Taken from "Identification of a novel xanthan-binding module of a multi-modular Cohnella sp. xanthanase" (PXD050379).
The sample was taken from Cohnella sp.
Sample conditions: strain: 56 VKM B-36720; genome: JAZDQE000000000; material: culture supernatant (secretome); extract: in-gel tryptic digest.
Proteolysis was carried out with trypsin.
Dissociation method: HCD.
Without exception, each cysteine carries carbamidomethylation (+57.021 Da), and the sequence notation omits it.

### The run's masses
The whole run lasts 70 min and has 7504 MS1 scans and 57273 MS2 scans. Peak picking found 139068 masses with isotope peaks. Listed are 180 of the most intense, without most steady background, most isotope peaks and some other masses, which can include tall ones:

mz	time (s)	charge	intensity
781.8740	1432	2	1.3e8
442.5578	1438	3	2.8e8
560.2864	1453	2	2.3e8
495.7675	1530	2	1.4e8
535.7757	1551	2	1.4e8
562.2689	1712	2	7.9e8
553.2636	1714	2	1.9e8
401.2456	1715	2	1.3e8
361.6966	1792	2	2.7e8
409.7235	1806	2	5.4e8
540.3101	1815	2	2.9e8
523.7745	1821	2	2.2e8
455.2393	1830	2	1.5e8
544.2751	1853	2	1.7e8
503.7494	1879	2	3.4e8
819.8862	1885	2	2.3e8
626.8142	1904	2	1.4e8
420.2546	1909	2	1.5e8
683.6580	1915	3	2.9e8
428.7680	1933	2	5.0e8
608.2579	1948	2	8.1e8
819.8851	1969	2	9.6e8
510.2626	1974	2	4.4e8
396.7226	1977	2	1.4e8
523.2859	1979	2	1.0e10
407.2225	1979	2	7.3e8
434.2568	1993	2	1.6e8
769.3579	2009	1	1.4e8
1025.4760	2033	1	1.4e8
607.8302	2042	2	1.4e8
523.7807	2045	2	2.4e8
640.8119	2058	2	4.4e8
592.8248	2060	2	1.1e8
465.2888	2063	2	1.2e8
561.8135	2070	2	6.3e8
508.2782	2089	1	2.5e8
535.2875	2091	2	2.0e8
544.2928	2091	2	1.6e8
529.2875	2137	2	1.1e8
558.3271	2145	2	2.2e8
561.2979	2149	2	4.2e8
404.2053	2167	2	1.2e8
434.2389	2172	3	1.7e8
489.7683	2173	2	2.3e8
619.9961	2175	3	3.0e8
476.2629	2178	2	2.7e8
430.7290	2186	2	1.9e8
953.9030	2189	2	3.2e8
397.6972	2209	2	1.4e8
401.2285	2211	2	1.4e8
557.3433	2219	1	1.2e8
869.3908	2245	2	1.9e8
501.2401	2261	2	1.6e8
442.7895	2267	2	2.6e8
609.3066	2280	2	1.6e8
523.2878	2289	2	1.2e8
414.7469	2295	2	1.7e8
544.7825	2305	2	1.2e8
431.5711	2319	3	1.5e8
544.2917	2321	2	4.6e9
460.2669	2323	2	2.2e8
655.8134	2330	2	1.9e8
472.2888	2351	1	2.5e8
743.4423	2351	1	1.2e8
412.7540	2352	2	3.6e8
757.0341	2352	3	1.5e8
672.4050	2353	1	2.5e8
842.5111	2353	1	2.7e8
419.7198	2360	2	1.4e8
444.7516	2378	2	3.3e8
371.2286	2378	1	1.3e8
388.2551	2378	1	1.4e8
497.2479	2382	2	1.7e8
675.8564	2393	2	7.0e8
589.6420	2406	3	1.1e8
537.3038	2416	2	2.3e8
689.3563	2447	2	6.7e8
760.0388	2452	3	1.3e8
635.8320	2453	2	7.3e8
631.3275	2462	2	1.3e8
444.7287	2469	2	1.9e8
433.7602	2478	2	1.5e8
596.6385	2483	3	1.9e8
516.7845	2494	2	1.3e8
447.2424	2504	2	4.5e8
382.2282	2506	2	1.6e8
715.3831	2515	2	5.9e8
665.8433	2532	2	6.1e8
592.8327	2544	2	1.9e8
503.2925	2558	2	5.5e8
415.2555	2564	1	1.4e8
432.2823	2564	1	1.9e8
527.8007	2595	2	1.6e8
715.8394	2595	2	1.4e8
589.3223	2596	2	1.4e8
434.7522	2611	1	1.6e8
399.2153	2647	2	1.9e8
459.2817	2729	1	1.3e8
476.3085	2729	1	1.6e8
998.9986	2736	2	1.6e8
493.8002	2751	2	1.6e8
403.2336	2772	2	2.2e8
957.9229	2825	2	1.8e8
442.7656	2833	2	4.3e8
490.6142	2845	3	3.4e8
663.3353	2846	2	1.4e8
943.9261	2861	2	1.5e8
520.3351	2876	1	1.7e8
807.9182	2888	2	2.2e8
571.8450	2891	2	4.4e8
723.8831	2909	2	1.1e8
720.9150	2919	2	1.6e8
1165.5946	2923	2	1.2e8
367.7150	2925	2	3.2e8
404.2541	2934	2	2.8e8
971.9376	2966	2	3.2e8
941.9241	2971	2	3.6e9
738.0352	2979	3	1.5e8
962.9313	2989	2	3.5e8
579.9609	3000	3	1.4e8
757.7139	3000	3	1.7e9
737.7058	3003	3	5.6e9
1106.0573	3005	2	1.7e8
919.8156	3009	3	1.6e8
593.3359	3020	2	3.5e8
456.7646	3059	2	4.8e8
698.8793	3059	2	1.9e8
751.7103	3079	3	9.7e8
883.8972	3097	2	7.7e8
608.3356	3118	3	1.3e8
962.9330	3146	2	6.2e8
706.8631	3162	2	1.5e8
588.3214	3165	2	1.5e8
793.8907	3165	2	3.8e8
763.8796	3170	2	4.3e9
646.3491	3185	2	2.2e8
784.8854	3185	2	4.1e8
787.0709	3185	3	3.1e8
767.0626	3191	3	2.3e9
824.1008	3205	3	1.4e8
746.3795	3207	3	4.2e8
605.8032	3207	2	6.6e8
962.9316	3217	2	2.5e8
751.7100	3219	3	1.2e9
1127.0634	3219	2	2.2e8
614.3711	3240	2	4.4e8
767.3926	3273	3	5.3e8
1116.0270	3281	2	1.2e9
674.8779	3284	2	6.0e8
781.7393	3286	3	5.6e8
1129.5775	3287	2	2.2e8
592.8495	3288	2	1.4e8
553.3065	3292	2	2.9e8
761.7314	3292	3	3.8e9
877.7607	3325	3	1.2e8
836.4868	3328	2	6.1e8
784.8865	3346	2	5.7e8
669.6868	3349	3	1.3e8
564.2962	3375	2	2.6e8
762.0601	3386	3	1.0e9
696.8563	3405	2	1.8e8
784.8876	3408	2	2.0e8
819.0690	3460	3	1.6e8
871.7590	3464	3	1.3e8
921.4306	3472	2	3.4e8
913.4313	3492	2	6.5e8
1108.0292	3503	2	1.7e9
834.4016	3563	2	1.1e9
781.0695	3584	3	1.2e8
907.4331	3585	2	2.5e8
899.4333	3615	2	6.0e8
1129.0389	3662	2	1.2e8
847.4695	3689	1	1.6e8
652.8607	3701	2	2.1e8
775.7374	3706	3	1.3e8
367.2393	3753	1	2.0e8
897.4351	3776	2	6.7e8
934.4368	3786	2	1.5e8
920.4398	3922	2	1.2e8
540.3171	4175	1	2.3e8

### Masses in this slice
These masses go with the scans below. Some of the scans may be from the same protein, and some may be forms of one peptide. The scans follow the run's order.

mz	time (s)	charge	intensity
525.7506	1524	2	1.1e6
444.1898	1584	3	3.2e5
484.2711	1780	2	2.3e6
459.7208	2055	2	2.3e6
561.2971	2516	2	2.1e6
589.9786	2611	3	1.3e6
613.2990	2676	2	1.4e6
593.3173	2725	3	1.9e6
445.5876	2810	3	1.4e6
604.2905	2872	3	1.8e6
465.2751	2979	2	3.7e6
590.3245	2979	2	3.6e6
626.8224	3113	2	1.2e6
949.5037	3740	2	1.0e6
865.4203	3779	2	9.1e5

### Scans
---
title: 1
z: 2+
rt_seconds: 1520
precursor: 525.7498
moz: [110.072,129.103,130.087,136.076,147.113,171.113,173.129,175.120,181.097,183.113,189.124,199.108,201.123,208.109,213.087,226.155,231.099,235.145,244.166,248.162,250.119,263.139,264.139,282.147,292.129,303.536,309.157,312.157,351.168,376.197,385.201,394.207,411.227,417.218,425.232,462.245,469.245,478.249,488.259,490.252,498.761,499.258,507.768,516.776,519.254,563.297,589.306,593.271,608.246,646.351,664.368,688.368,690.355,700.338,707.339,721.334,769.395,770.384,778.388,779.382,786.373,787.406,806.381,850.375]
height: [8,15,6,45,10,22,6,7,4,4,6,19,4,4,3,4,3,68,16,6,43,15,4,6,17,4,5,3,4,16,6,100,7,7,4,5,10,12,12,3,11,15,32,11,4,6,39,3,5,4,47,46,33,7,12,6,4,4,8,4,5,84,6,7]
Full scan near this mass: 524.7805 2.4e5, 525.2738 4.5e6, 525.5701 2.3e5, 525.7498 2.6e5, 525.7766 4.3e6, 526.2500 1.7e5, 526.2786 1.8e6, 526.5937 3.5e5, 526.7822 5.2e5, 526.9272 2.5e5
Fragment annotation: y1 +R (175.120) | y5 (608.246) | y6 +I (721.334) | y7 +E (850.375) | b2 +VT (201.123) | y7-CH4SO (786.373) | b2-H2O (183.113) | b3-H2O (312.157) | a2 (173.129)
Peptide matches: {"VTEIDNM(+15.99)GR": 0.90}

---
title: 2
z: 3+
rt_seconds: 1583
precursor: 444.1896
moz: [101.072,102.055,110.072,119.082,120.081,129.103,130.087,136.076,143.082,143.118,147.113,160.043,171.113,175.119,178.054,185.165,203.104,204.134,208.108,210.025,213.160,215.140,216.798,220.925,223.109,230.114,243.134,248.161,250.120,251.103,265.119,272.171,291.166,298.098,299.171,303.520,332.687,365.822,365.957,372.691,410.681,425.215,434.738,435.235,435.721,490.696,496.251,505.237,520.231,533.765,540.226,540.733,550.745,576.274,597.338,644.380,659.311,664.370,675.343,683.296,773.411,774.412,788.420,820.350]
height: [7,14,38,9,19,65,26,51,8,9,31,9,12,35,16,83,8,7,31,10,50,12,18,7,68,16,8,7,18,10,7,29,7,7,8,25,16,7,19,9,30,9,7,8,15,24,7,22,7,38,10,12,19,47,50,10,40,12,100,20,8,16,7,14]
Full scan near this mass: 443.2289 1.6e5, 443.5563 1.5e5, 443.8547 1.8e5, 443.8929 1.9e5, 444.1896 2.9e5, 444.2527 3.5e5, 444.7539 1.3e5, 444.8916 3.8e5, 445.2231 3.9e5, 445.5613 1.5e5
Fragment annotation: y1 +R (175.119) | y4 +CNA (520.231) | y5 +Y (683.296) | y6 +H (820.350) | y6++ (410.681) | y7++ +C (490.696) | y8++ +V (540.226) | b2 +SY (251.103) | a2 (223.109) | imm. H (110.072) | imm. Y (136.076)
Peptide matches: {"SYVCHYCNAR selected as M+1": 0.90}

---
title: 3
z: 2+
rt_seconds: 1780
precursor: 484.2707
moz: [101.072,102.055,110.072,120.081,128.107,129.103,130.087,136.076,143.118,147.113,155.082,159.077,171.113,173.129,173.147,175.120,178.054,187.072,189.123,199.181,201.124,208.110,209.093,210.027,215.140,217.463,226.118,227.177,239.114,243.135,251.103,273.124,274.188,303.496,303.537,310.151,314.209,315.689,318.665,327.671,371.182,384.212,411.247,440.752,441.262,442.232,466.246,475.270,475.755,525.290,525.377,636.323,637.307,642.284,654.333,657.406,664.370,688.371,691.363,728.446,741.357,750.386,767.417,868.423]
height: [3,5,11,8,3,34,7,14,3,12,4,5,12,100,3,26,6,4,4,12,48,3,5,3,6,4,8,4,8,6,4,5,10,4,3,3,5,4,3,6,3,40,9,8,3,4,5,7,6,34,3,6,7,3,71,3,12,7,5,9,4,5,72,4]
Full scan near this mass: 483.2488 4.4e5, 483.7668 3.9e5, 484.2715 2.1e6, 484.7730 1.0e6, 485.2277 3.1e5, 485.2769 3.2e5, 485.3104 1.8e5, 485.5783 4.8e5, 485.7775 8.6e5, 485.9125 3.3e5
Fragment annotation: y1 +R (175.120) | y2 +V (274.188) | y3 +H (411.247) | y5 +GG (525.290) | y6 +E (654.333) | y6++ (327.671) | y7 +L (767.417) | y7++ (384.212) | b2 +TV (201.124) | b3 +L (314.209) | y6-H2O (636.323) | y6-NH3 (637.307) | y6-H2O++ (318.665) | y7-NH3 (750.386) | a2 (173.129) | precursor-H2O++ (475.270) | precursor-NH3++ (475.755) | internal-EG-CO (159.077) | internal-EG (187.072) | internal-LE-CO (215.140) | internal-LE (243.135) | imm. E (102.055) | imm. H (110.072)
Peptide matches: {"TVLEGGHVR": 0.85}

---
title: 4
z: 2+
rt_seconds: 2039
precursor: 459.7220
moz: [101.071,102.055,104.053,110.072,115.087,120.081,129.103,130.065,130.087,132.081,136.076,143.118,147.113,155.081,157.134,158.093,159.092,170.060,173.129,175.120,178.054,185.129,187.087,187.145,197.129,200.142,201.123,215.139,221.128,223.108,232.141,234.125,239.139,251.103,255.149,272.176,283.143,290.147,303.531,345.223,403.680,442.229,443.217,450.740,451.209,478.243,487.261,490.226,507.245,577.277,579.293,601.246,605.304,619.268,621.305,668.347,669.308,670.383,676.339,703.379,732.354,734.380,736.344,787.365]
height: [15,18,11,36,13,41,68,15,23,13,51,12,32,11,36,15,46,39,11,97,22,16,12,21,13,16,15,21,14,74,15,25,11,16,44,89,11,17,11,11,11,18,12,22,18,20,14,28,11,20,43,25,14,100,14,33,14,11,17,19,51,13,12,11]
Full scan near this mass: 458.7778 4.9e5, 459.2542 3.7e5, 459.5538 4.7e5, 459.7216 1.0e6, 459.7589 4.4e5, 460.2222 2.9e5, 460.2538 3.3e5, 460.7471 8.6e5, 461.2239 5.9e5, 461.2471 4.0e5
Fragment annotation: y1 +R (175.120) | y2 +D (290.147) | y4 +AE (490.226) | y5 +E (619.268) | y6 +I (732.354) | y1-NH3 (158.093) | a2 (272.176) | precursor-NH3++ (451.209) | internal-IEAE (443.217) | imm. E (102.055) | imm. W (159.092)
Peptide matches: {"WIEAEDR": 0.99}

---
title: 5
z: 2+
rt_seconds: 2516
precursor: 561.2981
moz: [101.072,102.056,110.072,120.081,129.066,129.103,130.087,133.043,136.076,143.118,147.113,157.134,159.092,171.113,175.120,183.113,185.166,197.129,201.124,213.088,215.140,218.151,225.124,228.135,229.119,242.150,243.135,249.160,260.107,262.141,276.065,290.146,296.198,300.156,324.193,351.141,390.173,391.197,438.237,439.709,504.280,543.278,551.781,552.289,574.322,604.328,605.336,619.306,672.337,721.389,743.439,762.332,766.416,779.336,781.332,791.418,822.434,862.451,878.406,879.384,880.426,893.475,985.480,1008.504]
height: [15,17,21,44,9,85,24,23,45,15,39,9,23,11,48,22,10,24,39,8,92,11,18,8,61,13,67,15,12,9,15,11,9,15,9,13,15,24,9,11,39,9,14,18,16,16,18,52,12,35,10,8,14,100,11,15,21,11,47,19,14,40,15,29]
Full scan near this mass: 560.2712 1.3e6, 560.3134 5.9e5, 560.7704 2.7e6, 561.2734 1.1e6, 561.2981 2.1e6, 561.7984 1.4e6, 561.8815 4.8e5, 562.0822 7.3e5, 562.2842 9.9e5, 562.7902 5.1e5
Fragment annotation: y1 +K (147.113) | y2 +A (218.151) | y5 +EQV (574.322) | y6 +F (721.389) | y7 +T (822.434) | y8 +A (893.475) | y9 +D (1008.504) | b2 +LD (229.119) | b3 +A (300.156) | y1-H2O (129.103) | y1-NH3 (130.087) | y8-H2O++ (438.237) | a2 (201.124) | precursor-H2O++ (552.289) | imm. Q (101.072) | imm. E (102.056) | imm. F (120.081)
Peptide matches: {"LDATFEQVAK": 0.99}

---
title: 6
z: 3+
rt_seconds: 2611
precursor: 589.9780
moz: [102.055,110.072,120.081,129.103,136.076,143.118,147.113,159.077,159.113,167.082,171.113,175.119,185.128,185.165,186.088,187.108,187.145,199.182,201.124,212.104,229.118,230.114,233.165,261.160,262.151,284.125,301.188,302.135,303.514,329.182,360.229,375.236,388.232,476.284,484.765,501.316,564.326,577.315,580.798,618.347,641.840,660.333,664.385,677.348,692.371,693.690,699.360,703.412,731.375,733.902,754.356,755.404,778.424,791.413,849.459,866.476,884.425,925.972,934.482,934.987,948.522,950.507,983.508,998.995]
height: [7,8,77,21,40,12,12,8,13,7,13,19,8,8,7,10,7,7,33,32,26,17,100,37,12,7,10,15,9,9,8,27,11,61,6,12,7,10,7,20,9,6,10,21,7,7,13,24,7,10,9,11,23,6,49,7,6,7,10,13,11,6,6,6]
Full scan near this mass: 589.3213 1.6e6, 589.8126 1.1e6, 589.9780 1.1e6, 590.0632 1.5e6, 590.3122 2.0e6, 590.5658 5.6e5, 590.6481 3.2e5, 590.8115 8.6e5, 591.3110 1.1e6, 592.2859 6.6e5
Fragment annotation: y1 +K (147.113) | y6 (618.347) | y7 +H (755.404) | y9 +EV (983.508) | y11++ +GL (577.315) | y12++ +E (641.840) | y13++ +A (677.348) | y14++ +I (733.902) | y15++ +D (791.413) | b2 +VS (187.108) | b3 +D (302.135) | y1-H2O (129.103) | b3-H2O (284.125) | a2 (159.113) | imm. E (102.055) | imm. H (110.072)
Peptide matches: {"VSDIAEGLEVHPSSVTK": 0.99}

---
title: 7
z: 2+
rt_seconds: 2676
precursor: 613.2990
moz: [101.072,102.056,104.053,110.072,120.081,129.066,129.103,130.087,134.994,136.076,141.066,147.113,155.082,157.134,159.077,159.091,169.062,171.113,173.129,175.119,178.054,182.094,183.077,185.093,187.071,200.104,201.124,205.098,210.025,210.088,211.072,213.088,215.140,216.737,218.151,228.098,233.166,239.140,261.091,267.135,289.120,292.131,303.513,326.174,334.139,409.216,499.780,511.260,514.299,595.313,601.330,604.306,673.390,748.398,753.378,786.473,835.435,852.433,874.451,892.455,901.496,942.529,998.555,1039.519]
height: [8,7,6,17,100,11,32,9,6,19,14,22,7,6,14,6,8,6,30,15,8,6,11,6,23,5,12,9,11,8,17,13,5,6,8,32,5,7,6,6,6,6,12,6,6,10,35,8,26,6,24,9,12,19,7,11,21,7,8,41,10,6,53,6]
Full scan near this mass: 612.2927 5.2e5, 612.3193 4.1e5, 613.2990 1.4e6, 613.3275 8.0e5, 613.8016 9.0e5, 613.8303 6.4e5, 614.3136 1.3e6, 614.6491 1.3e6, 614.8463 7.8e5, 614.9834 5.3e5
Fragment annotation: y1 +K (147.113) | y2 +A (218.151) | y5 +PAQ (514.299) | y6 +S (601.330) | y7 +F (748.398) | y8 +S (835.435) | y9 +G (892.455) | y10 +F (1039.519) | b2 +N(+0.98)A (187.071) | b3 +F (334.139) | y1-H2O (129.103) | y1-NH3 (130.087) | y2-NH3 (201.124) | y8-H2O++ (409.216) | y9-H2O (874.451) | y10-H2O++ (511.260) | b2-H2O (169.062) | a2 (159.077) | internal-SP (185.093) | internal-AQ (200.104) | internal-FG (205.098) | internal-FGS (292.131) | imm. Q (101.072) | imm. F (120.081)
Peptide matches: {"N(+0.98)AFGSFSPAQAK": 0.98}

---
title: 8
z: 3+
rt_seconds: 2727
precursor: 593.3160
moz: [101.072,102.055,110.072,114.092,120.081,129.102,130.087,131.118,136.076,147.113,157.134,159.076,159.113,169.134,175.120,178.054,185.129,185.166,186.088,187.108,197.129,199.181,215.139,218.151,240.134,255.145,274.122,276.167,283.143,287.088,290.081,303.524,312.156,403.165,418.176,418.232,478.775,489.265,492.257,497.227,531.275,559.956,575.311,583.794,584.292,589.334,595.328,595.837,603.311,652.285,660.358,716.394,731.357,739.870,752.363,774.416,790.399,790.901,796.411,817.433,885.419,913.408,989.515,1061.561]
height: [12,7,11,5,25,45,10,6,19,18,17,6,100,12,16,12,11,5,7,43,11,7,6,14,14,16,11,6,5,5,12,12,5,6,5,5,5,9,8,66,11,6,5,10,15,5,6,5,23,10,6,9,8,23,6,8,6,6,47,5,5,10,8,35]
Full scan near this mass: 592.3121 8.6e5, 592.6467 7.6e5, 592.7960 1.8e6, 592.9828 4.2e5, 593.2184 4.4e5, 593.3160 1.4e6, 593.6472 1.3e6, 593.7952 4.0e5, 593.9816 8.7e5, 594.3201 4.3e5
Fragment annotation: y1 +K (147.113) | y2 +A (218.151) | y4 +AE (418.232) | y5 +A (489.265) | y6 +N (603.311) | y7 +I (716.394) | y8 +T (817.433) | y10 +PF (1061.561) | y11++ +K (595.328) | y13++ +CE (739.870) | y14++ +L (796.411) | y14+++ (531.275) | b2 +SV (187.108) | y1-H2O (129.102) | y1-NH3 (130.087) | y13-NH3++ (731.357) | a2 (159.113) | internal-NA (186.088) | internal-TI-H2O (197.129) | internal-TI (215.139) | internal-LC (274.122) | internal-CE (290.081) | internal-LCE (403.165) | internal-CEK (418.176) | imm. E (102.055) | imm. F (120.081)
Peptide matches: {"SVLCEKPFTINAAEAK": 0.90}

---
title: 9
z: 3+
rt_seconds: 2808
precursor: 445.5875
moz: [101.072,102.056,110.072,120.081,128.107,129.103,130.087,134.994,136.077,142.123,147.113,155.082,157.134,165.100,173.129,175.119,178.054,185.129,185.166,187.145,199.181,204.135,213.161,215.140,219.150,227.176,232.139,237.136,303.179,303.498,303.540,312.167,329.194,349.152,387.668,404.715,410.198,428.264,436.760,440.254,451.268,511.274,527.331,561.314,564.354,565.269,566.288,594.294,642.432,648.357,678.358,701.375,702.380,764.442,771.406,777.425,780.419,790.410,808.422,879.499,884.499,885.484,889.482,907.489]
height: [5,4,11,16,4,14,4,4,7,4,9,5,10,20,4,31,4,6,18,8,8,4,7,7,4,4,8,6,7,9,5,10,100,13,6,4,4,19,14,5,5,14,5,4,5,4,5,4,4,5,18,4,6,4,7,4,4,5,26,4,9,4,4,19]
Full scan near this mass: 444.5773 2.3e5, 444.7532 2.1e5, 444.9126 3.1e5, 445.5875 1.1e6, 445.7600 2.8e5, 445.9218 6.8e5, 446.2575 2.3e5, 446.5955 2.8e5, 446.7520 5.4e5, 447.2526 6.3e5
Fragment annotation: y1 +R (175.119) | y2 +G (232.139) | y3 +P (329.194) | y3++ (165.100) | y4 +V (428.264) | y5 +V (527.331) | y7 +DE (771.406) | y9++ +HL (511.274) | b2 +LT (215.140) | b4 +VH (451.268) | b5 +L (564.354) | b7 +DE (808.422) | b7++ (404.715) | b8 +V (907.489) | y3-NH3 (312.167) | b7-H2O (790.410) | b8-H2O (889.482) | a2 (187.145) | a8 (879.499) | internal-PG (155.082) | internal-VH (237.136) | imm. E (102.056) | imm. H (110.072)
Peptide matches: {"LTVHLDEVVPGR": 0.99}

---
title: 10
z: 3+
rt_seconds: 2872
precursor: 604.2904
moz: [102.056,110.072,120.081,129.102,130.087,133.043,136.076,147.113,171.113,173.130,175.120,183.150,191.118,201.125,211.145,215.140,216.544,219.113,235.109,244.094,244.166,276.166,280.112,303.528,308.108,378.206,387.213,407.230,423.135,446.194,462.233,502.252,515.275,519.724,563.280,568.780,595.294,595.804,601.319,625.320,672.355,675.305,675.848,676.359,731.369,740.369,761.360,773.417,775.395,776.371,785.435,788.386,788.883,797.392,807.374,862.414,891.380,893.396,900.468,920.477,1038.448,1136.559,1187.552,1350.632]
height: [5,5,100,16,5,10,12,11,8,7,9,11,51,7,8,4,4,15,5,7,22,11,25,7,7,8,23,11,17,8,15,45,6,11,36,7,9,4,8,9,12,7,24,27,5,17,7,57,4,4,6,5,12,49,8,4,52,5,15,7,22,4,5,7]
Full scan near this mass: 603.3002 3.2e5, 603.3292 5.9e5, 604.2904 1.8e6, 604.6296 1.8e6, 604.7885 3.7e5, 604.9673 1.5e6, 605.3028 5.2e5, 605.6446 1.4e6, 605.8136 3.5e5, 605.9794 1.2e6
Fragment annotation: y1 +R (175.120) | y2 +T (276.166) | y4 +GE (462.233) | y5 +T (563.280) | y6 +L (676.359) | y7 +P (773.417) | y7++ (387.213) | y8 +F (920.477) | y10 +TD (1136.559) | y10++ (568.780) | b5 (515.275) | b6 +C (675.305) | b8 +TD (891.380) | b8++ (446.194) | b9 +F (1038.448) | b9++ (519.724) | y7-H2O++ (378.206) | internal-PL-CO (183.150) | internal-PL (211.145) | internal-LT (215.140) | internal-FC-CO (280.112) | internal-FC (308.108) | imm. E (102.056) | imm. F (120.081) | imm. C(cam) (133.043)
Peptide matches: {"RPGGFCTDFPLTGETR": 0.99}

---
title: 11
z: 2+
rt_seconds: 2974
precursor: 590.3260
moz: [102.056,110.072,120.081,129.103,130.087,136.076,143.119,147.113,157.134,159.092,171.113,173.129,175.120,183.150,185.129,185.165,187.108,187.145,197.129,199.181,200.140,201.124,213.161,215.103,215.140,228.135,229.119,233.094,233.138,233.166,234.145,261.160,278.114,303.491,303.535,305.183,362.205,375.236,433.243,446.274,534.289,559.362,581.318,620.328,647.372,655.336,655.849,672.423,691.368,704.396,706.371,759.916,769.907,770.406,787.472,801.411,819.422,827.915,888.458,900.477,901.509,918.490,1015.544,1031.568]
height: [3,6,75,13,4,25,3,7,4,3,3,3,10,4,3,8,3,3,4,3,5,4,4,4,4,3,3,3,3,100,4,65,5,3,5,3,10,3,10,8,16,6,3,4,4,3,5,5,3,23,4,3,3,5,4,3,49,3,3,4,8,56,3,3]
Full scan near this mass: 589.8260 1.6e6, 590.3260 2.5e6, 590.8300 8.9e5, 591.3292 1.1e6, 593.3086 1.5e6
Fragment annotation: y1 +K (147.113) | y2 +S (234.145) | y3 +A (305.183) | y4 +G (362.205) | y5 +A (433.243) | y6 +T (534.289) | y7 +L (647.372) | y8 +G (704.396) | y9 +D (819.422) | y10 +V (918.490) | y11 +L (1031.568) | b2 +FL (261.160) | y1-H2O (129.103) | y1-NH3 (130.087) | y9-H2O (801.411) | y10-H2O (900.477) | a2 (233.166) | precursor-NH3++ (581.318) | internal-GL-CO (143.119) | internal-GL (171.113) | internal-LV-CO (185.165) | internal-VD-CO (187.108) | internal-LT-CO (187.145) | internal-LT-H2O (197.129) | internal-LV (213.161) | internal-VD (215.103) | internal-LT (215.140) | imm. F (120.081)
Peptide matches: {"FLVDGLTAGASK selected as M+1": 0.99}

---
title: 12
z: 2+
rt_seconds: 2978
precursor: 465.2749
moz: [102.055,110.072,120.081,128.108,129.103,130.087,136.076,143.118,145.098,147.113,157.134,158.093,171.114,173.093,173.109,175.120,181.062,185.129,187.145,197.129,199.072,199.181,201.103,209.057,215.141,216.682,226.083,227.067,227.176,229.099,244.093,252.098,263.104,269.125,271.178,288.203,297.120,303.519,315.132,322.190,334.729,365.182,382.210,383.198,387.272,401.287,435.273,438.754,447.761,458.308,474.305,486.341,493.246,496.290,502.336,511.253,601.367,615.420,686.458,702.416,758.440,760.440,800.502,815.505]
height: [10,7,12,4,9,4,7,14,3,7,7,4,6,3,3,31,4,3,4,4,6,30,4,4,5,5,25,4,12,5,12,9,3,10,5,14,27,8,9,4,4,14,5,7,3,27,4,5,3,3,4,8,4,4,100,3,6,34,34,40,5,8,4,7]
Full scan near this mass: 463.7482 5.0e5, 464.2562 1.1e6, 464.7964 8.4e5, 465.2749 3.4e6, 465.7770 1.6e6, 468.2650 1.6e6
Fragment annotation: y1 +R (175.120) | y2 +L (288.203) | y3 +L (401.287) | y4 +T (502.336) | y5 +L (615.420) | y6 +A (686.458) | y7 +N (800.502) | b2 +EN (244.093) | b3 +A (315.132) | y1-NH3 (158.093) | y2-NH3 (271.178) | y6-H2O++ (334.729) | b2-H2O (226.083) | b2-NH3 (227.067) | b3-H2O (297.120) | b5-H2O (511.253) | a1 (102.055) | internal-AL-CO (157.134) | internal-AL (185.129) | internal-LT-CO (187.145) | internal-LT-H2O (197.129) | internal-LL-CO (199.181) | internal-LT (215.141) | internal-LL (227.176)
Peptide matches: {"ENALTLLR": 0.99}

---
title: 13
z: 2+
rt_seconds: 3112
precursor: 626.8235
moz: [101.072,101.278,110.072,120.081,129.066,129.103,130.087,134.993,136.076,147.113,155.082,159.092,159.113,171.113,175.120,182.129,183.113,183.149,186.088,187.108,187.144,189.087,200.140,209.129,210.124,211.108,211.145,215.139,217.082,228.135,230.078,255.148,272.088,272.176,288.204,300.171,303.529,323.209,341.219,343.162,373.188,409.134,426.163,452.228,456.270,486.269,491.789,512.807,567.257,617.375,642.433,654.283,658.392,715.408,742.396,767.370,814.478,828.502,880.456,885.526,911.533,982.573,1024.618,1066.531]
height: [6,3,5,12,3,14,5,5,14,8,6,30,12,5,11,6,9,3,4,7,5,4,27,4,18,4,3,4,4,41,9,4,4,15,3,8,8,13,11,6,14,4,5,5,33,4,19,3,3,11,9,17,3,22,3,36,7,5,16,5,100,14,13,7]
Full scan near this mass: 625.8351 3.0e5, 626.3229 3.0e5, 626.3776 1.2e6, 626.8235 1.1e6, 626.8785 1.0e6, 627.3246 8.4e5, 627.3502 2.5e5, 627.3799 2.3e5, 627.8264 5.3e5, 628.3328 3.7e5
Fragment annotation: y1 +R (175.120) | y3 +NY (452.228) | y4 +D (567.257) | y5 +S (654.283) | y6 +I (767.370) | y7 +I (880.456) | y8 +W (1066.531) | b2 +SV (187.108) | b3 +W (373.188) | b4 +I (486.269) | a2 (159.113) | imm. Y (136.076) | imm. W (159.092)
Peptide matches: {"SVWIISDNYR": 0.99}

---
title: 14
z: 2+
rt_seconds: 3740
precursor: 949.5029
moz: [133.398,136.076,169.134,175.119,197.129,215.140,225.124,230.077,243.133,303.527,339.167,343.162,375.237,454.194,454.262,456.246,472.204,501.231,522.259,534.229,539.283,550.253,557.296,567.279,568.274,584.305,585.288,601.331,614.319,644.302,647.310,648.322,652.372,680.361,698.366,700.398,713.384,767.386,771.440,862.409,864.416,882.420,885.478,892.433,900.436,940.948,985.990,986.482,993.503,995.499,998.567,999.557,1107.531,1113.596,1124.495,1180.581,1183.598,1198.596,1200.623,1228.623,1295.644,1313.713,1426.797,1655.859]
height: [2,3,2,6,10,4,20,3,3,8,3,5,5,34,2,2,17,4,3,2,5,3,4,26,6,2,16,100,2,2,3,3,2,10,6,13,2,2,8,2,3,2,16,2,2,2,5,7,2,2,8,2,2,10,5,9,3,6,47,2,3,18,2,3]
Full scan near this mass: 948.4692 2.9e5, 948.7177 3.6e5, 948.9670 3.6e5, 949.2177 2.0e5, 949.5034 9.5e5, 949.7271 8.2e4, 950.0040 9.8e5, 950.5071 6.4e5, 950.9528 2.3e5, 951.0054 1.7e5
Fragment annotation: none made
Peptide matches: not identified

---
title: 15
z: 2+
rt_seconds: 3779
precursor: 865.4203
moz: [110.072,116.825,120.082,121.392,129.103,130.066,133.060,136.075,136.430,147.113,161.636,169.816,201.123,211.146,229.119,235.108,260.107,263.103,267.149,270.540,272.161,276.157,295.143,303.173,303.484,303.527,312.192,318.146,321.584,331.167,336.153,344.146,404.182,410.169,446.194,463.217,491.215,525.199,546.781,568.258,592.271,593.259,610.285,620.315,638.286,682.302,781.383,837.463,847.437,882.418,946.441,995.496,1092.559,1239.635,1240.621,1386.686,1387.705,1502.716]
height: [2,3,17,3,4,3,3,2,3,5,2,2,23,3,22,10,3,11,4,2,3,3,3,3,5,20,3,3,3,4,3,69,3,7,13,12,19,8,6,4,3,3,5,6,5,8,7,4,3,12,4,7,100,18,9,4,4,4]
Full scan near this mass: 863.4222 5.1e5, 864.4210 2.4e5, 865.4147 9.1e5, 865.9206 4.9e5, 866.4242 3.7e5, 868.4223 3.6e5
Fragment annotation: y1 +K (147.113) | y2 +E (276.157) | y4 +YE (568.258) | y5 +N (682.302) | y6 +V (781.383) | y7 +T (882.418) | y8 +L (995.496) | y9 +P (1092.559) | y9++ (546.781) | y10 +F (1239.635) | y10++ (620.315) | y11 +F (1386.686) | b2 +DL (229.119) | b3 +D (344.146) | b4 +F (491.215) | b5 +F (638.286) | y1-H2O (129.103) | a2 (201.123) | a4 (463.217) | a5 (610.285) | internal-PL (211.146) | internal-DF-CO (235.108) | internal-DF (263.103) | internal-FF-CO (267.149) | internal-FF (295.143) | internal-PLT (312.192) | internal-DFF (410.169) | imm. F (120.082) | imm. Y (136.075)
Peptide matches: {"DLDFFPLTVNYEEK": 0.99}

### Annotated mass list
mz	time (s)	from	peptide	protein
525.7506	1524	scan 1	VTEIDNM(+15.99)GR	pnp
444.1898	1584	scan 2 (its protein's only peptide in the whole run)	SYVCHYCNAR selected as M+1	Chlorinating enzyme (A0A3D9HR15) (rests on one peptide)
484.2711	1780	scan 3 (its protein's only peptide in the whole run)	TVLEGGHVR	spoIIIAA (rests on one peptide)
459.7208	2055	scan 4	WIEAEDR	M3 family oligoendopeptidase (A0ABT6TD37)
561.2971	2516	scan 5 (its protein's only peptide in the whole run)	LDATFEQVAK	Uncharacterized protein (A0ABT6TFF7) (rests on one peptide)
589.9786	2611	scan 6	VSDIAEGLEVHPSSVTK	mntR
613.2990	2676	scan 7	N(+0.98)AFGSFSPAQAK	M3 family oligoendopeptidase (A0ABT6TD37)
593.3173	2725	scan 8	SVLCEKPFTINAAEAK	Gfo/Idh/MocA family oxidoreductase (A0ABT6TNQ2)
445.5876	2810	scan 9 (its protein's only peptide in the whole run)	LTVHLDEVVPGR	Sugar phosphate isomerase/epimerase family protein (A0ABT6THD0) (rests on one peptide)
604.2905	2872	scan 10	RPGGFCTDFPLTGETR	M3 family oligoendopeptidase (A0ABT6TD37)
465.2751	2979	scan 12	ENALTLLR	Gfo/Idh/MocA family oxidoreductase (A0ABT6TNQ2)
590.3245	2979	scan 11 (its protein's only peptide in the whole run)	FLVDGLTAGASK selected as M+1	Carbohydrate ABC transporter membrane protein 2 (CUT1 family) (A0A3D9KNL2) (rests on one peptide)
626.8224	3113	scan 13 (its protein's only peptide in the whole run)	SVWIISDNYR	YitT family protein (A0ABT6TTT0) (rests on one peptide)
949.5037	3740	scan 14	unassigned	-
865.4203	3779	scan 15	DLDFFPLTVNYEEK	pnp

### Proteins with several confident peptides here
- Scans 1 and 15: 2 peptides of Polyribonucleotide nucleotidyltransferase (pnp, A0ABT6TIN8, Cohnella hashimotonis). These scans cover residues 50-63 and 675-683 of its 700 residues.
- Scans 4, 7 and 10: 3 peptides of M3 family oligoendopeptidase (KB449_04610, A0ABT6TD37, Cohnella hashimotonis). These scans cover residues 323-334, 344-350 and 354-369 of its 596 residues.
- Scans 8 and 12: 2 peptides of Gfo/Idh/MocA family oxidoreductase (KB449_25630, A0ABT6TNQ2, Cohnella hashimotonis). These scans cover residues 83-90 and 94-109 of its 331 residues.